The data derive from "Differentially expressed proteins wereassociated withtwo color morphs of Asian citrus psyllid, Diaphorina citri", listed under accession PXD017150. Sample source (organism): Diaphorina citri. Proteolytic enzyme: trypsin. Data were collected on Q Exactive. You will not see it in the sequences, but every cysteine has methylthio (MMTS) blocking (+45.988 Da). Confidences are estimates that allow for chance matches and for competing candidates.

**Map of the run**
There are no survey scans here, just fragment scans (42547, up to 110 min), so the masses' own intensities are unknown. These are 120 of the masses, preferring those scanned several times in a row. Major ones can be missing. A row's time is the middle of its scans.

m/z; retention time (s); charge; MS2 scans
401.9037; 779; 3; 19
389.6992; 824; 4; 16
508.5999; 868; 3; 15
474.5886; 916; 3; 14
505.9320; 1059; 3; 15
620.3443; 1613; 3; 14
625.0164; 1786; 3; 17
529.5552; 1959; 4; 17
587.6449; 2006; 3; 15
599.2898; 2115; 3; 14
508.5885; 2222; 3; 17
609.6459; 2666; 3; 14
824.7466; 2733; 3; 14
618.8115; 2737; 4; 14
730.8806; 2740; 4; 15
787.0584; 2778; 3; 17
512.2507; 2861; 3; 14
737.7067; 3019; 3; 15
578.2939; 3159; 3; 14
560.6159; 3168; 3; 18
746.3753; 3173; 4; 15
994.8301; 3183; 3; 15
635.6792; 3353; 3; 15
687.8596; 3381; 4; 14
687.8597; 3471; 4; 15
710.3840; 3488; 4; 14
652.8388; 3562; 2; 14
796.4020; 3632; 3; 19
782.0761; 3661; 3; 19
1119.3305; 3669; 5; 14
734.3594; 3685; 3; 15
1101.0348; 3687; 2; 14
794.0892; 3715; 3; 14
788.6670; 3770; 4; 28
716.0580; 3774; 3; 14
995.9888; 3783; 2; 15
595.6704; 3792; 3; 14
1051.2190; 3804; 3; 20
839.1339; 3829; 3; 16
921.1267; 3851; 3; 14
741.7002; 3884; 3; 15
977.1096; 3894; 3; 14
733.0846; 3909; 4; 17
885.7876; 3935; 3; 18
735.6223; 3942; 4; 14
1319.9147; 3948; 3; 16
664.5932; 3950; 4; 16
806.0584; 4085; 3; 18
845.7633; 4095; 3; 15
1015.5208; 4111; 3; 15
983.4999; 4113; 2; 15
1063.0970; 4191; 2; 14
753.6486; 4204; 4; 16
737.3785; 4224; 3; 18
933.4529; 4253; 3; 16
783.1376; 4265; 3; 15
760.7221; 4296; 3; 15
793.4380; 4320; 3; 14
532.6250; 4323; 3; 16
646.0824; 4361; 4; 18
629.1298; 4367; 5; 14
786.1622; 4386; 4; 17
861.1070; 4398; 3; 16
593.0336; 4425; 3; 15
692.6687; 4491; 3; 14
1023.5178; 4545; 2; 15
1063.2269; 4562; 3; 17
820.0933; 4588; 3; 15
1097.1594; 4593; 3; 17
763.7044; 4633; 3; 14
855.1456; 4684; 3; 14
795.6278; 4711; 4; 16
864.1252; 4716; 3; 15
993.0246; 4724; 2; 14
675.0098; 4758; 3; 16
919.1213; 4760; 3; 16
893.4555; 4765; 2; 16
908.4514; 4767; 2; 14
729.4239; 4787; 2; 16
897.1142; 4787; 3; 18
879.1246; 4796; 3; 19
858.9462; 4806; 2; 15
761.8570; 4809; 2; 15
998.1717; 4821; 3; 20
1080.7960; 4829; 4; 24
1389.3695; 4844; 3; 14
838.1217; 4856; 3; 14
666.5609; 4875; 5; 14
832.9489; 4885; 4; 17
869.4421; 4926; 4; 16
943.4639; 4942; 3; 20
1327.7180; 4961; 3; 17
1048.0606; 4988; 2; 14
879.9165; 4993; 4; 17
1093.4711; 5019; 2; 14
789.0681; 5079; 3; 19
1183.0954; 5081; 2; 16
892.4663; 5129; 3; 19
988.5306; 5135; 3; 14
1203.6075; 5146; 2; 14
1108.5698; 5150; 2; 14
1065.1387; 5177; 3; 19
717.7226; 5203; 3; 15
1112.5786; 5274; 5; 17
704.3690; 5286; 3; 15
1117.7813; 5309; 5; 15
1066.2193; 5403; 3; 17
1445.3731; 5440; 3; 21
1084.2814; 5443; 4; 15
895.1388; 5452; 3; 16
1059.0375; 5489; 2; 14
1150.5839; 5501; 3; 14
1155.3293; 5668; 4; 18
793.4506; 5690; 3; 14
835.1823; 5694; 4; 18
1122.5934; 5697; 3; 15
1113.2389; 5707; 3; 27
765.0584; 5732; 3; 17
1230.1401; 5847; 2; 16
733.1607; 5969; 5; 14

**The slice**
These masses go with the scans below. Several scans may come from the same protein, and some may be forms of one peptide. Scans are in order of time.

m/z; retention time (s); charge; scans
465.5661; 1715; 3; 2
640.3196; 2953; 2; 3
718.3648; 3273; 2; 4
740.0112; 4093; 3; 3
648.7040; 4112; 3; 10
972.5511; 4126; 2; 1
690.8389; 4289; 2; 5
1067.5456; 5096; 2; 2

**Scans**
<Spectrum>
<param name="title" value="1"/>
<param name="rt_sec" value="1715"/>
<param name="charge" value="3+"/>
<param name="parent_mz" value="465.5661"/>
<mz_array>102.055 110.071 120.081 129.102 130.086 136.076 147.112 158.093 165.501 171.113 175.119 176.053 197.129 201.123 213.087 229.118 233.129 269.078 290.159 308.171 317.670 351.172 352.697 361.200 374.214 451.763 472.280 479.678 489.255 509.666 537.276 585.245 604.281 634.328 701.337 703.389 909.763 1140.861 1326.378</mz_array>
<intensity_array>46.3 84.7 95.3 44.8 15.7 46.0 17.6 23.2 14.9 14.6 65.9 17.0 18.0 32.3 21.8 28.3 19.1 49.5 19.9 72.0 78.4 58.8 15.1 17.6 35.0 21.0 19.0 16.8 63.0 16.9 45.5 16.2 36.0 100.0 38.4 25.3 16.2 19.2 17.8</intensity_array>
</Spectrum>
What it could be:
1. AVHIGSEPDQWR (0.99)
Annotated peaks:
175.119	y1
361.200	y2
489.255	y3
604.281	y4
701.337	y5
351.172	y5^2+
171.113	b2
308.171	b3
158.093	y1-NH3
290.159	b3-H2O
102.055	imm(E)
110.071	imm(H)

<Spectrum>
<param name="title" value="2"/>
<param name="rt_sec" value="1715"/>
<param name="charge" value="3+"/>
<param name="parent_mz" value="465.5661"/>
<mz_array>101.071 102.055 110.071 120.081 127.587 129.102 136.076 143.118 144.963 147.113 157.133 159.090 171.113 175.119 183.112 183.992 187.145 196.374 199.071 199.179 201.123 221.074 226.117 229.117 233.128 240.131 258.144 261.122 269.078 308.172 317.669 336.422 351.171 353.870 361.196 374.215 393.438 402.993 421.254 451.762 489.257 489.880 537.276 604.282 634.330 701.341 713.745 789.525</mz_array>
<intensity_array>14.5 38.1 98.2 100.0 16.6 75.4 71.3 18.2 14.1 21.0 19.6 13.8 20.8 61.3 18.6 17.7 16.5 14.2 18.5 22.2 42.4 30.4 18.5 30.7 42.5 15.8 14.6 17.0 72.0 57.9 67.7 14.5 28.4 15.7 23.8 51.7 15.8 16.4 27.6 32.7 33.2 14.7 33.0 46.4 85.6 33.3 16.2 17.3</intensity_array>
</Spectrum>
Same precursor as scan 1 and at about the same time. Shared peaks include scan 1's b2, b3, y1, y2, y3, y4, y5 and y5^2+.
What it could be:
1. AVHIGSEPDQWR (0.99)
Annotated peaks:
175.119	y1
361.196	y2
489.257	y3
604.282	y4
701.341	y5
351.171	y5^2+
171.113	b2
308.172	b3
421.254	b4
143.118	a2
258.144	internal-IGS
101.071	imm(Q)
102.055	imm(E)
110.071	imm(H)
159.090	imm(W)

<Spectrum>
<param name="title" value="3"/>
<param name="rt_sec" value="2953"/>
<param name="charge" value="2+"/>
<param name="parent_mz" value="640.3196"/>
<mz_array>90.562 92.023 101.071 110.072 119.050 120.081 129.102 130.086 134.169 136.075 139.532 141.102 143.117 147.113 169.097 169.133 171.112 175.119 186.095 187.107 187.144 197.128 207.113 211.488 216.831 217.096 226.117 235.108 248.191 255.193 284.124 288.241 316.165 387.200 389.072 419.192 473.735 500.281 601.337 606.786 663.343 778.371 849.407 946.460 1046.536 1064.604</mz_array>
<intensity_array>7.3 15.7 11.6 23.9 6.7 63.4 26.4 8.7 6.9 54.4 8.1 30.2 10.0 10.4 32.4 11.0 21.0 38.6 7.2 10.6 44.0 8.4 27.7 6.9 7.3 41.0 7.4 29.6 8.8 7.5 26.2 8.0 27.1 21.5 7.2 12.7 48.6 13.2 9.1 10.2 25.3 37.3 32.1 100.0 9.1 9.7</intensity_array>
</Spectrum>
What it could be:
1. FSVPADYLPDR (0.99)
Annotated peaks:
175.119	y1
387.200	y3
500.281	y4
663.343	y5
778.371	y6
849.407	y7
946.460	y8
473.735	y8^2+
235.108	b2
217.096	b2-H2O
316.165	b3-H2O
207.113	a2
141.102	internal-PA-CO
169.097	internal-PA
169.133	internal-VP-CO
187.107	internal-SV
197.128	internal-VP
284.124	internal-PAD
120.081	imm(F)
136.075	imm(Y)

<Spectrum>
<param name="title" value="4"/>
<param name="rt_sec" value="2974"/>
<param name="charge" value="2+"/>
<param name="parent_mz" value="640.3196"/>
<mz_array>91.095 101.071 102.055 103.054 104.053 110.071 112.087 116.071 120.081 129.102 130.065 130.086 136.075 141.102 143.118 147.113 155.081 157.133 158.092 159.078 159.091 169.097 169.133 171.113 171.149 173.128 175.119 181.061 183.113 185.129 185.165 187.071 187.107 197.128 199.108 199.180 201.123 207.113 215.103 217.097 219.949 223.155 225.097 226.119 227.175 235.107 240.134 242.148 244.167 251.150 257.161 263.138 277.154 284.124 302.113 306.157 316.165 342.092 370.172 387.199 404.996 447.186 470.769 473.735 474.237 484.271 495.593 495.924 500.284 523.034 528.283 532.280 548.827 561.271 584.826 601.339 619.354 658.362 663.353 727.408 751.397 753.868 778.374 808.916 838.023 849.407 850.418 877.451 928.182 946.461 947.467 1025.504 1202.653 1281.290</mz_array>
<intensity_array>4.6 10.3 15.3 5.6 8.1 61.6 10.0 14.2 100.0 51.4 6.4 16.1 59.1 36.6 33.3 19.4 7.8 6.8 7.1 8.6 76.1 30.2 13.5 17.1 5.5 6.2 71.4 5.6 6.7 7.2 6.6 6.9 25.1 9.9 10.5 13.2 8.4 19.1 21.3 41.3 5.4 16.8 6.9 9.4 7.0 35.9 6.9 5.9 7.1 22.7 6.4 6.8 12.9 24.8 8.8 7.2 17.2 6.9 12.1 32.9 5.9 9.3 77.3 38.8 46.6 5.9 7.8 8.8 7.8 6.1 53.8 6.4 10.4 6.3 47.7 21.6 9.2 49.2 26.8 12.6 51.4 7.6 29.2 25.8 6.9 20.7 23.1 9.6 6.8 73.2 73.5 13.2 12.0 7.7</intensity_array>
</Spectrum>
Same precursor as scan 3 and at about the same time. Recurring here: that scan's y1, y3, y4, y5, y6, y7, y8 and y8^2+.
What it could be:
1. FSVPADYLPDR (0.99)
Annotated peaks:
175.119	y1
387.199	y3
500.284	y4
663.353	y5
778.374	y6
849.407	y7
946.461	y8
473.735	y8^2+
235.107	b2
158.092	y1-NH3
370.172	y3-NH3
217.097	b2-H2O
316.165	b3-H2O
207.113	a2
284.124	internal-PAD
447.186	internal-PADY
112.087	imm(R-NH3)
120.081	imm(F)
136.075	imm(Y)
474.237	y8^2+ M+1
947.467	y8 M+1

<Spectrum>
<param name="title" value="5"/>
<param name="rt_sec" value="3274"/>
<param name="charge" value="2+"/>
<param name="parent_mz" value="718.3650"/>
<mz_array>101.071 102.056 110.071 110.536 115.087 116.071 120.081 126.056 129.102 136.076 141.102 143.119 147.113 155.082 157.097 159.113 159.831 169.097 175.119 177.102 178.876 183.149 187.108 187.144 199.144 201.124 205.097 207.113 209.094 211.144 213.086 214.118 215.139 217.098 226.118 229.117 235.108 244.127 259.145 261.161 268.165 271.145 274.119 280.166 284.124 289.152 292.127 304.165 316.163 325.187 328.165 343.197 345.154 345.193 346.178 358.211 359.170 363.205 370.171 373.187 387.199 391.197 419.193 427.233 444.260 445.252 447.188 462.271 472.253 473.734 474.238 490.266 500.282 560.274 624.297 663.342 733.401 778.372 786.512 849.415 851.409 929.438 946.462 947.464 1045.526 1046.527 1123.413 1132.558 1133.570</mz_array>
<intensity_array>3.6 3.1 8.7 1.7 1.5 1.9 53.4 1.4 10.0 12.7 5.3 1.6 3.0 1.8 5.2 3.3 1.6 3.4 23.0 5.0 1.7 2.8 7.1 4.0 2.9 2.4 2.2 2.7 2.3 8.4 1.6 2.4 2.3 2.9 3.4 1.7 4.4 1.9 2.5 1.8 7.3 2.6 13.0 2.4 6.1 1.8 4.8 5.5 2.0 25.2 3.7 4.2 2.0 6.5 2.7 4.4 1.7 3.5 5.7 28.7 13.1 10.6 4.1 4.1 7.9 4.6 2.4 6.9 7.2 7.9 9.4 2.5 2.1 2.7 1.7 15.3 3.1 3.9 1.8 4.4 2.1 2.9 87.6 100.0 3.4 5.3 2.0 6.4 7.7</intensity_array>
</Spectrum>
Relative to scan 3, this peptide measures about 156.09 Da heavier. Recurring here: scan 3's y1, y3, y4, y5, y6, y7, y8 and y8^2+. Shifted by that mass: scan 3's b2 to 391.197 (b4 here).
What it could be:
1. VGFSVPADYLPDR (0.99)
Annotated peaks:
175.119	y1
387.199	y3
500.282	y4
663.342	y5
778.372	y6
849.415	y7
946.462	y8
473.734	y8^2+
1045.526	y9
1132.558	y10
157.097	b2
304.165	b3
391.197	b4
490.266	b5
370.171	y3-NH3
929.438	y8-NH3
373.187	b4-H2O
472.253	b5-H2O
129.102	a2
363.205	a4
462.271	a5
141.102	internal-PA-CO
159.113	internal-SV-CO
169.097	internal-PA
177.102	internal-GF-CO
183.149	internal-LP-CO
187.108	internal-SV
205.097	internal-GF
207.113	internal-FS-CO
211.144	internal-LP
213.086	internal-PD
217.098	internal-FS-H2O
235.108	internal-FS
268.165	internal-VPA
274.119	internal-GFS-H2O
284.124	internal-PAD
292.127	internal-GFS
447.188	internal-PADY
560.274	internal-PADYL
120.081	imm(F)
136.076	imm(Y)
474.238	y8^2+ M+1
947.464	y8 M+1
1133.570	y10 M+1

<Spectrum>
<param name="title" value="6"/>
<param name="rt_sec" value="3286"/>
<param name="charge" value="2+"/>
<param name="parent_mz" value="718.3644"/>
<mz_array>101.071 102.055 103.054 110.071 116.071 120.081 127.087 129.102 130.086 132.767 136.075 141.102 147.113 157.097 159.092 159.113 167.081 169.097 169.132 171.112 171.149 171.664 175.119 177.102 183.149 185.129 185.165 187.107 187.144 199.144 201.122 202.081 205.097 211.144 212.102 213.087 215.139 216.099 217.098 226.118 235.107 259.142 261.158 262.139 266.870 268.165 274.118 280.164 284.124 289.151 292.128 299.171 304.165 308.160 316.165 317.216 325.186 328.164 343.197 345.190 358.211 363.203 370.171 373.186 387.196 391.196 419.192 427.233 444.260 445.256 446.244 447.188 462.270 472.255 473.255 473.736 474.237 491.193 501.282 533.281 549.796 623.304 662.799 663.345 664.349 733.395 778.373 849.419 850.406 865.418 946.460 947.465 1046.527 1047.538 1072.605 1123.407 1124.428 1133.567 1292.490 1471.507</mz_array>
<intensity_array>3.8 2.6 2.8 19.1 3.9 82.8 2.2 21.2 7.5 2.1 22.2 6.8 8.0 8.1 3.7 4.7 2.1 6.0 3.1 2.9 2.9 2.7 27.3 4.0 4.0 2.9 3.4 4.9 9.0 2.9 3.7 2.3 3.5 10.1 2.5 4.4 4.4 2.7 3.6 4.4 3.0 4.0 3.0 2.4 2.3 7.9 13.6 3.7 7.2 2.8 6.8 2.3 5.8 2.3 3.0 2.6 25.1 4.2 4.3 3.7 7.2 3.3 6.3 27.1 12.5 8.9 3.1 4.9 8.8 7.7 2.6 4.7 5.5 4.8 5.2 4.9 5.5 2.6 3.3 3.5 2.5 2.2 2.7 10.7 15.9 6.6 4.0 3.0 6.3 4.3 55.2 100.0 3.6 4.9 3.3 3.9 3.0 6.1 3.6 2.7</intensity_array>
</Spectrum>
The same precursor as scan 5 and at about the same time. Shared peaks include that scan's b3, b4, y1, y3, y5, y6, y8 and y8^2+.
What it could be:
1. VGFSVPADYLPDR (0.99)
Annotated peaks:
175.119	y1
387.196	y3
663.345	y5
778.373	y6
946.460	y8
473.736	y8^2+
157.097	b2
304.165	b3
391.196	b4
370.171	y3-NH3
373.186	b4-H2O
472.255	b5-H2O
129.102	a2
363.203	a4
268.165	internal-VPA
274.118	internal-GFS-H2O
284.124	internal-PAD
292.128	internal-GFS
447.188	internal-PADY
120.081	imm(F)
136.075	imm(Y)
474.237	y8^2+ M+1

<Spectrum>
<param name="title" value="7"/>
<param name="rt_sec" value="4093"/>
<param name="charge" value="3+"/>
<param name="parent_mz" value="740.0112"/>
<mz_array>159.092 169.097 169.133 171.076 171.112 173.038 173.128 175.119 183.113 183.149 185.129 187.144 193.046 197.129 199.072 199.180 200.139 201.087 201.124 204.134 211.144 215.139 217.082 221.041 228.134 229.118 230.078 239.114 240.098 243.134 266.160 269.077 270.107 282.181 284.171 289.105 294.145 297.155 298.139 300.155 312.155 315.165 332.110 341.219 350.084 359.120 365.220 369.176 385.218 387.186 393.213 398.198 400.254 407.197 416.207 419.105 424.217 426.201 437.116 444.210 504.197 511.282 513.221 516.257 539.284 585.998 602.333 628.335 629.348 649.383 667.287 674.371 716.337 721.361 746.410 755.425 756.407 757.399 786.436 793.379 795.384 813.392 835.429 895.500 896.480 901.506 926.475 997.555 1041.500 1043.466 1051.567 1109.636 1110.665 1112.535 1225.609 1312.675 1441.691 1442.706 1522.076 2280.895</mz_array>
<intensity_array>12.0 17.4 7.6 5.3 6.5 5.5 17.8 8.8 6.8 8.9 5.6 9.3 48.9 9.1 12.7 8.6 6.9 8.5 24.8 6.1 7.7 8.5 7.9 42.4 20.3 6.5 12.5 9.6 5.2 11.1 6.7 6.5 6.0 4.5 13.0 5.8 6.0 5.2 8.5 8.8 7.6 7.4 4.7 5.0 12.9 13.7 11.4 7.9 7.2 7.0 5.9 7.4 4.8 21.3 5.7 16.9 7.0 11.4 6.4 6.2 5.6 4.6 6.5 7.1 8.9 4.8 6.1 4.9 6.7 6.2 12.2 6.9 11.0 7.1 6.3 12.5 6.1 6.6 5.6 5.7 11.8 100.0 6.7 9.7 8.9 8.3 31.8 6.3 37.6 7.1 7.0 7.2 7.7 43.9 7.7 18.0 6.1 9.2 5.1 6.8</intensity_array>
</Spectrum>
What it could be:
1. CAESLGGIESLADLPAEMTHK (0.99)
Annotated peaks:
284.171	y2
385.218	y3
516.257	y4
716.337	y6
813.392	y7
407.197	y7^2+
926.475	y8
1041.500	y9
1112.535	y10
1225.609	y11
1441.691	y13
721.361	y13^2+
221.041	b2
350.084	b3
437.116	b4
266.160	y2-H2O
795.384	y7-H2O
398.198	y7-H2O^2+
419.105	b4-H2O
193.046	a2
169.097	internal-PA
171.112	internal-LG
173.128	internal-SL-CO
183.113	internal-SL-H2O
183.149	internal-LP-CO
185.129	internal-LA
199.072	internal-ES-H2O
201.087	internal-AE
201.124	internal-SL
211.144	internal-LP
215.139	internal-IE-CO
217.082	internal-ES
228.134	internal-LGG
229.118	internal-DL
239.114	internal-TH
243.134	internal-IE
282.181	internal-LPA
298.139	internal-PAE
300.155	internal-GIE
315.165	internal-SLGG
341.219	internal-LGGI
387.186	internal-ESLG
667.287	internal-PAEMTH
1442.706	y13 M+1

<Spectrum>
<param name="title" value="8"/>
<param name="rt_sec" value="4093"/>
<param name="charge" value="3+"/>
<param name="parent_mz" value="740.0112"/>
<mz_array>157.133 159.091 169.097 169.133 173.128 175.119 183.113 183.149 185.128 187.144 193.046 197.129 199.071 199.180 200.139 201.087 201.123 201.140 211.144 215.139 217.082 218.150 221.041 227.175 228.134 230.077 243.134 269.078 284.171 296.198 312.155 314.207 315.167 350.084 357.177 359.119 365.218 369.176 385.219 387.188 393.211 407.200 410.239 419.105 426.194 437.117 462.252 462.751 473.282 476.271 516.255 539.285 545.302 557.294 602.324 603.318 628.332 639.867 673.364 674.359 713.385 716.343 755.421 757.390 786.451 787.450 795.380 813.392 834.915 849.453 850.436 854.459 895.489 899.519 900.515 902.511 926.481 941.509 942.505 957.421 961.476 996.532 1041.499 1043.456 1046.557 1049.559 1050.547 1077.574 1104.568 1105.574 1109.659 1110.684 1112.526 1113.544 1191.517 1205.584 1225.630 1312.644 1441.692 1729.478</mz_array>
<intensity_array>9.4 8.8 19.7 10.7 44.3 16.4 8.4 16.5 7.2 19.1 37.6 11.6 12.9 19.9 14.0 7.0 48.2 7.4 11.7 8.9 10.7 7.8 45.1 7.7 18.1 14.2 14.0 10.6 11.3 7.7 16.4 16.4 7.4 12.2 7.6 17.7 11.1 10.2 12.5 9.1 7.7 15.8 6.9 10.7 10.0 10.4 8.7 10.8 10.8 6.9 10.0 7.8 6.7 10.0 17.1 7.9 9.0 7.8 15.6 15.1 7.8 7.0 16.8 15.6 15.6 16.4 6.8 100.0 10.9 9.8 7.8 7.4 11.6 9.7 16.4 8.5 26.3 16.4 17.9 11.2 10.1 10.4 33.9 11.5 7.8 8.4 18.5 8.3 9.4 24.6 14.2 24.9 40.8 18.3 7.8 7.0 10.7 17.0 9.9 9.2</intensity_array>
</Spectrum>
Same precursor as scan 7 and at about the same time. Recurring here: scan 7's y6, y7, y7^2+, y8, y9, y10, y11 and y13.
What it could be:
1. CAESLGGIESLADLPAEMTHK (0.99)
Annotated peaks:
284.171	y2
385.219	y3
516.255	y4
716.343	y6
813.392	y7
407.200	y7^2+
926.481	y8
1041.499	y9
1112.526	y10
1225.630	y11
1312.644	y12
1441.692	y13
834.915	y16^2+
221.041	b2
350.084	b3
437.117	b4
795.380	y7-H2O
419.105	b4-H2O
193.046	a2
228.134	internal-LGG
315.167	internal-SLGG
357.177	internal-GGIE
387.188	internal-ESLG

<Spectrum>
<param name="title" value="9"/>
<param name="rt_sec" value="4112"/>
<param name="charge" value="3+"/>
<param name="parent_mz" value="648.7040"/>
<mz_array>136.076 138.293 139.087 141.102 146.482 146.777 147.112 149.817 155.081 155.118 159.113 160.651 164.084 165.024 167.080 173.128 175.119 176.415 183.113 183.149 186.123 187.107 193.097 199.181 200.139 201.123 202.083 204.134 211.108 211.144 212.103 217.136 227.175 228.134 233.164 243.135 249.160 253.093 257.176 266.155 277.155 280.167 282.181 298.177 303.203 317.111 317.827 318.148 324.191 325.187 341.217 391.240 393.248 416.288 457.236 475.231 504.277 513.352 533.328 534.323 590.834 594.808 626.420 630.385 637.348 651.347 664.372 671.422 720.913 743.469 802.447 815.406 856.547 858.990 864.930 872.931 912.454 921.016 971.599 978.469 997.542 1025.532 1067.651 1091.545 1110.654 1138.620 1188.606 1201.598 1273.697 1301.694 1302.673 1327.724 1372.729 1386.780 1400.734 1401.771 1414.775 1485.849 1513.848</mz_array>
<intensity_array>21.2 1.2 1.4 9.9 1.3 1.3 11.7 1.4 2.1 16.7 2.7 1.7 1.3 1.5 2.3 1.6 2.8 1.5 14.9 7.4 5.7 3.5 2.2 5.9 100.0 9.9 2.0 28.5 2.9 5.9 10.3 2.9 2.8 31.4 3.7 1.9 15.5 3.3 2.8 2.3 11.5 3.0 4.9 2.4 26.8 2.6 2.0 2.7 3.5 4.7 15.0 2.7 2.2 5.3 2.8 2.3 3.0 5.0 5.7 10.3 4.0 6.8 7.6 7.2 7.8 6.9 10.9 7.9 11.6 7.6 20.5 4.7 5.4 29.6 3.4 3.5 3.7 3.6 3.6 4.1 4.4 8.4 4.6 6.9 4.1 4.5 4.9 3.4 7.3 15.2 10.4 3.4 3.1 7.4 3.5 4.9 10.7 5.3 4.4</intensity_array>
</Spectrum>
What it could be:
1. NILYLFDRPGEPLIVGK (0.99)
Annotated peaks:
147.112	y1
204.134	y2
303.203	y3
416.288	y4
626.420	y6
533.328	y10^2+
590.834	y11^2+
1327.724	y12
664.372	y12^2+
720.913	y13^2+
802.447	y14^2+
858.990	y15^2+
228.134	b2
341.217	b3
504.277	b4
186.123	y2-H2O
187.107	y2-NH3
211.108	b2-NH3
324.191	b3-NH3
200.139	a2
155.081	internal-PG
183.149	internal-PL-CO
199.181	internal-IL-CO
211.144	internal-PL
227.175	internal-IL
249.160	internal-LY-CO
277.155	internal-LY
136.076	imm(Y)

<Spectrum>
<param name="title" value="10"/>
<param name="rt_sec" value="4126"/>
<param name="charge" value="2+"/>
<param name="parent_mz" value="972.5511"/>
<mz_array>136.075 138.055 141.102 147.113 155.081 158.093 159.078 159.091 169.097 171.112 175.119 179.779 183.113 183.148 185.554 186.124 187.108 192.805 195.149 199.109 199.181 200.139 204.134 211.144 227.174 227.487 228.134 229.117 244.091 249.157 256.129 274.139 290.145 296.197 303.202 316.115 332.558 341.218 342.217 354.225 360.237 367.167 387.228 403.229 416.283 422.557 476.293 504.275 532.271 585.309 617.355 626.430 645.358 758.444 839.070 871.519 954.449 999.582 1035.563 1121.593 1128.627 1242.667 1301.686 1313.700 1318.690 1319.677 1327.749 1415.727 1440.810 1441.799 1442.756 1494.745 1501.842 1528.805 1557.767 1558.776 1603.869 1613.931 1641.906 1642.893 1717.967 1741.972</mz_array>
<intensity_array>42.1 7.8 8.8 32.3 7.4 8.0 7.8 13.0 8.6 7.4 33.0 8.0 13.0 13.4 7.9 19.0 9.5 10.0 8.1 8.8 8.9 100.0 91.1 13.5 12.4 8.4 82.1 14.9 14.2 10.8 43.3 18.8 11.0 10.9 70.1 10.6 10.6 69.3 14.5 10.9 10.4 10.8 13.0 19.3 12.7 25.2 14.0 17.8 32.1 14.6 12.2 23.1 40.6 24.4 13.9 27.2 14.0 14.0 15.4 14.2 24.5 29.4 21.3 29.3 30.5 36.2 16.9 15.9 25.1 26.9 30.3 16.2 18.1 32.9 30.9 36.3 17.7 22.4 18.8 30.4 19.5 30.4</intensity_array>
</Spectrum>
The same neutral mass as scan 9, in a different charge state and at about the same time. Recurring here: that scan's b3, b4, y1, y2, y3, y4, y6 and y12.
What it could be:
1. NILYLFDRPGEPLIVGK (0.99)
Annotated peaks:
147.113	y1
204.134	y2
303.202	y3
416.283	y4
626.430	y6
1327.749	y12
1440.810	y13
1603.869	y14
228.134	b2
341.218	b3
504.275	b4
617.355	b5
1035.563	b8
1318.690	b11
1415.727	b12
1528.805	b13
1641.906	b14
186.124	y2-H2O
187.108	y2-NH3
200.139	a2
155.081	internal-PG
183.148	internal-PL-CO
199.181	internal-IL-CO
211.144	internal-PL
227.174	internal-IL
136.075	imm(Y)

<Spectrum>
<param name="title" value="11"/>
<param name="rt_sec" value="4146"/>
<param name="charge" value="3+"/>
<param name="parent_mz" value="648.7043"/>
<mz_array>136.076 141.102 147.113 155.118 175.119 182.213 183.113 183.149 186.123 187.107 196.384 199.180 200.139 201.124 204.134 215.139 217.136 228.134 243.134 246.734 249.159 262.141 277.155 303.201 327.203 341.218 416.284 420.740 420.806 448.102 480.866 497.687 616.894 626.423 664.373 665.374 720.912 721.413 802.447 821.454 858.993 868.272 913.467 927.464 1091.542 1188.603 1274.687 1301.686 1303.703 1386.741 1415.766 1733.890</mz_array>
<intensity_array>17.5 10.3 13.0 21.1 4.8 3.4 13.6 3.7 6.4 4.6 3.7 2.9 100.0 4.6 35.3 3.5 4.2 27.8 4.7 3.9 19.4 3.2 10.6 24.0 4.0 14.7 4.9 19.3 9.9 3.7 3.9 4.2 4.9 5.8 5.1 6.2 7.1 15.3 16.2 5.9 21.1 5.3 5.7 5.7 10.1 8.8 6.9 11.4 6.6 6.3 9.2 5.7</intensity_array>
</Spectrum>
The same precursor as scan 9. Shared peaks include scan 9's y2, y3, y4, y6, y12^2+, y13^2+, y14^2+ and y15^2+.
What it could be:
1. NILYLFDRPGEPLIVGK (0.99)
Annotated peaks:
147.113	y1
204.134	y2
303.201	y3
416.284	y4
626.423	y6
664.373	y12^2+
720.912	y13^2+
802.447	y14^2+
858.993	y15^2+
228.134	b2
341.218	b3
821.454	b14^2+
186.123	y2-H2O
187.107	y2-NH3
200.139	a2
249.159	internal-LY-CO
277.155	internal-LY
136.076	imm(Y)

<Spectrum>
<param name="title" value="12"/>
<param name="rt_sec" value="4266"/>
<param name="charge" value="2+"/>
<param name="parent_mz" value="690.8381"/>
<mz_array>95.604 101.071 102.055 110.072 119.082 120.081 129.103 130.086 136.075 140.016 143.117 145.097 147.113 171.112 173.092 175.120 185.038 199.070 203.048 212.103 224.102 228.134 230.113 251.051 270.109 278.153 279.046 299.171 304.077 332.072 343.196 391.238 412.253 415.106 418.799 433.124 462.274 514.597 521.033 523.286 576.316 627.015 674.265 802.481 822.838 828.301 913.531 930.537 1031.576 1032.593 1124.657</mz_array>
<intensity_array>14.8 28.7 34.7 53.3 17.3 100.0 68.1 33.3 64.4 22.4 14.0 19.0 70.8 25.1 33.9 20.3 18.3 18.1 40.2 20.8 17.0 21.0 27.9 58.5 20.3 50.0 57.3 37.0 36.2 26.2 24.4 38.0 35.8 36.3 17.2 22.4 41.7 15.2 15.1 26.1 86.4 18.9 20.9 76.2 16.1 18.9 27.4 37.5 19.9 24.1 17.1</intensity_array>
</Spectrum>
What it could be:
1. ECATQLINALMK (0.99)
Annotated peaks:
147.113	y1
278.153	y2
391.238	y3
462.274	y4
576.316	y5
802.481	y7
930.537	y8
1031.576	y9
279.046	b2
129.103	y1-H2O
130.086	y1-NH3
913.531	y8-NH3
332.072	b3-H2O
433.124	b4-H2O
674.265	b6-H2O
102.055	a1
251.051	a2
145.097	internal-AT-CO
173.092	internal-AT
212.103	internal-TQ-H2O
228.134	internal-IN
230.113	internal-TQ
299.171	internal-INA
343.196	internal-TQL
412.253	internal-LINA
101.071	imm(Q)

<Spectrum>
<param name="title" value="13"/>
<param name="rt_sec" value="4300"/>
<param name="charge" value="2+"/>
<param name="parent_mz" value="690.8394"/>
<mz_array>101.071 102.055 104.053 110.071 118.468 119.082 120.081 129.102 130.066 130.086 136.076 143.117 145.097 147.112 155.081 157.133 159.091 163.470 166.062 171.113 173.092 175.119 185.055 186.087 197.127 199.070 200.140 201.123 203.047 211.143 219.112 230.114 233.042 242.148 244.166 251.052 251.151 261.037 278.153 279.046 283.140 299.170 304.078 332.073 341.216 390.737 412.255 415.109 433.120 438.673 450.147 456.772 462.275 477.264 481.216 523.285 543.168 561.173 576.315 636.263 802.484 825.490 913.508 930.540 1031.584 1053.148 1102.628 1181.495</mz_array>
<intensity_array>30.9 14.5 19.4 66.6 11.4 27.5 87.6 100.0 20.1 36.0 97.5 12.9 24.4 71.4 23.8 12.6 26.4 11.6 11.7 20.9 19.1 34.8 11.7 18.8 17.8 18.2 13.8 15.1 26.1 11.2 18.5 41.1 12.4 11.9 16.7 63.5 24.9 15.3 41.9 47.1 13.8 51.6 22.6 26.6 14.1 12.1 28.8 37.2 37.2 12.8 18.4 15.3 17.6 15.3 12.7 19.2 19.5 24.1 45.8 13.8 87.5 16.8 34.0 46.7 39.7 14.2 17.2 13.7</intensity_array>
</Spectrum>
The same precursor as scan 12. Recurring here: scan 12's b2, y1, y2, y4, y5, y7, y8 and y9.
What it could be:
1. ECATQLINALMK (0.99)
Annotated peaks:
147.112	y1
278.153	y2
462.275	y4
576.315	y5
802.484	y7
930.540	y8
1031.584	y9
1102.628	y10
279.046	b2
129.102	y1-H2O
130.086	y1-NH3
913.508	y8-NH3
261.037	b2-H2O
332.073	b3-H2O
433.120	b4-H2O
561.173	b5-H2O
102.055	a1
251.052	a2
299.170	internal-INA
341.216	internal-LIN
412.255	internal-LINA
450.147	internal-CATQ
101.071	imm(Q)
104.053	imm(M)

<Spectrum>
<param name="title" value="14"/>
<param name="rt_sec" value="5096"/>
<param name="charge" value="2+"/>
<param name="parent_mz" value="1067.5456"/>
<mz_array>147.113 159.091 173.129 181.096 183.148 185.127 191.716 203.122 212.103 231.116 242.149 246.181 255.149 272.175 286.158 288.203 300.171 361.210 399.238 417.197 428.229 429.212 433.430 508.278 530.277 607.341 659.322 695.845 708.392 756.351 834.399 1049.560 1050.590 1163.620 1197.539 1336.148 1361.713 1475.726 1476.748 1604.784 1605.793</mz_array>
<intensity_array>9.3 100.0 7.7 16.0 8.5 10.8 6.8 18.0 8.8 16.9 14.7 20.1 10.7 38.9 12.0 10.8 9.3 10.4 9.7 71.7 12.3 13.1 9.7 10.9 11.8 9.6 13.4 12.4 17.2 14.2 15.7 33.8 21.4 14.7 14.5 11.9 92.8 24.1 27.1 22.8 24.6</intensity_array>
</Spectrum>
What it could be:
1. MVWIENPTNPLMTVFDVK (0.99)
Annotated peaks:
147.113	y1
246.181	y2
361.210	y3
508.278	y4
607.341	y5
708.392	y6
1049.560	y9
1163.620	y10
1361.713	y12
1604.784	y14
231.116	b2
417.197	b3
530.277	b4
659.322	b5
756.351	b6-NH3
203.122	a2
212.103	internal-NP
272.175	internal-WI-CO
300.171	internal-WI
399.238	internal-VWI
429.212	internal-WIE
159.091	imm(W)
1605.793	y14 M+1

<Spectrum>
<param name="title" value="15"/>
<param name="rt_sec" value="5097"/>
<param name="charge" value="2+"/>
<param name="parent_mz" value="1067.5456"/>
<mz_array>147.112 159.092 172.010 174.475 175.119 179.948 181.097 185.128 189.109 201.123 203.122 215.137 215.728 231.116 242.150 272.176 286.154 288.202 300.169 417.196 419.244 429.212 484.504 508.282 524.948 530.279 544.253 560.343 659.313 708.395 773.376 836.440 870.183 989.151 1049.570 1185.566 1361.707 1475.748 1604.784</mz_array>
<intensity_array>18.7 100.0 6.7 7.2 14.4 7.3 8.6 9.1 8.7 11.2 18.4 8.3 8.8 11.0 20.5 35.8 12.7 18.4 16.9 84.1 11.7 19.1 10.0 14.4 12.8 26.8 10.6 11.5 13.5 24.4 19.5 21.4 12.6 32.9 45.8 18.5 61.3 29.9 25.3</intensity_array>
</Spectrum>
The same precursor as scan 14 and at about the same time. Recurring here: scan 14's b4, b5, y1, y4, y6, y9, y12 and y14.
What it could be:
1. MVWIENPTNPLMTVFDVK (0.99)
Annotated peaks:
147.112	y1
508.282	y4
708.395	y6
1049.570	y9
1361.707	y12
1475.748	y13
1604.784	y14
231.116	b2
417.196	b3
530.279	b4
659.313	b5
773.376	b6
203.122	a2
201.123	internal-TV
272.176	internal-WI-CO
286.154	internal-VW
300.169	internal-WI
429.212	internal-WIE
159.092	imm(W)

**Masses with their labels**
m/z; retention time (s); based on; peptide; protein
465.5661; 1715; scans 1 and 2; AVHIGSEPDQWR; cystathionine gamma-lyase (A0A1S3DTY5)
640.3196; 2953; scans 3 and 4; FSVPADYLPDR; Phenoloxidase subunit 1-like (A0A3Q0IMZ9)
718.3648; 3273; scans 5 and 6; VGFSVPADYLPDR; Phenoloxidase subunit 1-like (A0A3Q0IMZ9)
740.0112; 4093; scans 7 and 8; CAESLGGIESLADLPAEMTHK; cystathionine gamma-lyase (A0A1S3DTY5)
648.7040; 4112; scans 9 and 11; NILYLFDRPGEPLIVGK; Phenoloxidase subunit 1-like (A0A3Q0IMZ9)
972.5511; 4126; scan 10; NILYLFDRPGEPLIVGK; Phenoloxidase subunit 1-like (A0A3Q0IMZ9)
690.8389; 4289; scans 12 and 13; ECATQLINALMK; Phenoloxidase subunit 1-like (A0A3Q0IMZ9)
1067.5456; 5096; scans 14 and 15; MVWIENPTNPLMTVFDVK; cystathionine gamma-lyase (A0A1S3DTY5)

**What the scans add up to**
- Scans 1, 2, 7, 8, 14 and 15: 3 peptides of cystathionine gamma-lyase (LOC103524609, A0A1S3DTY5). These scans cover residues 14-25, 146-163 and 330-350 of its 393 residues.
- Scans 3, 4, 5, 6, 9, 10, 11, 12 and 13: 4 peptides of Phenoloxidase subunit 1-like (LOC103506840, A0A3Q0IMZ9). These scans cover residues 46-62, 68-80 and 132-143 of its 476 residues.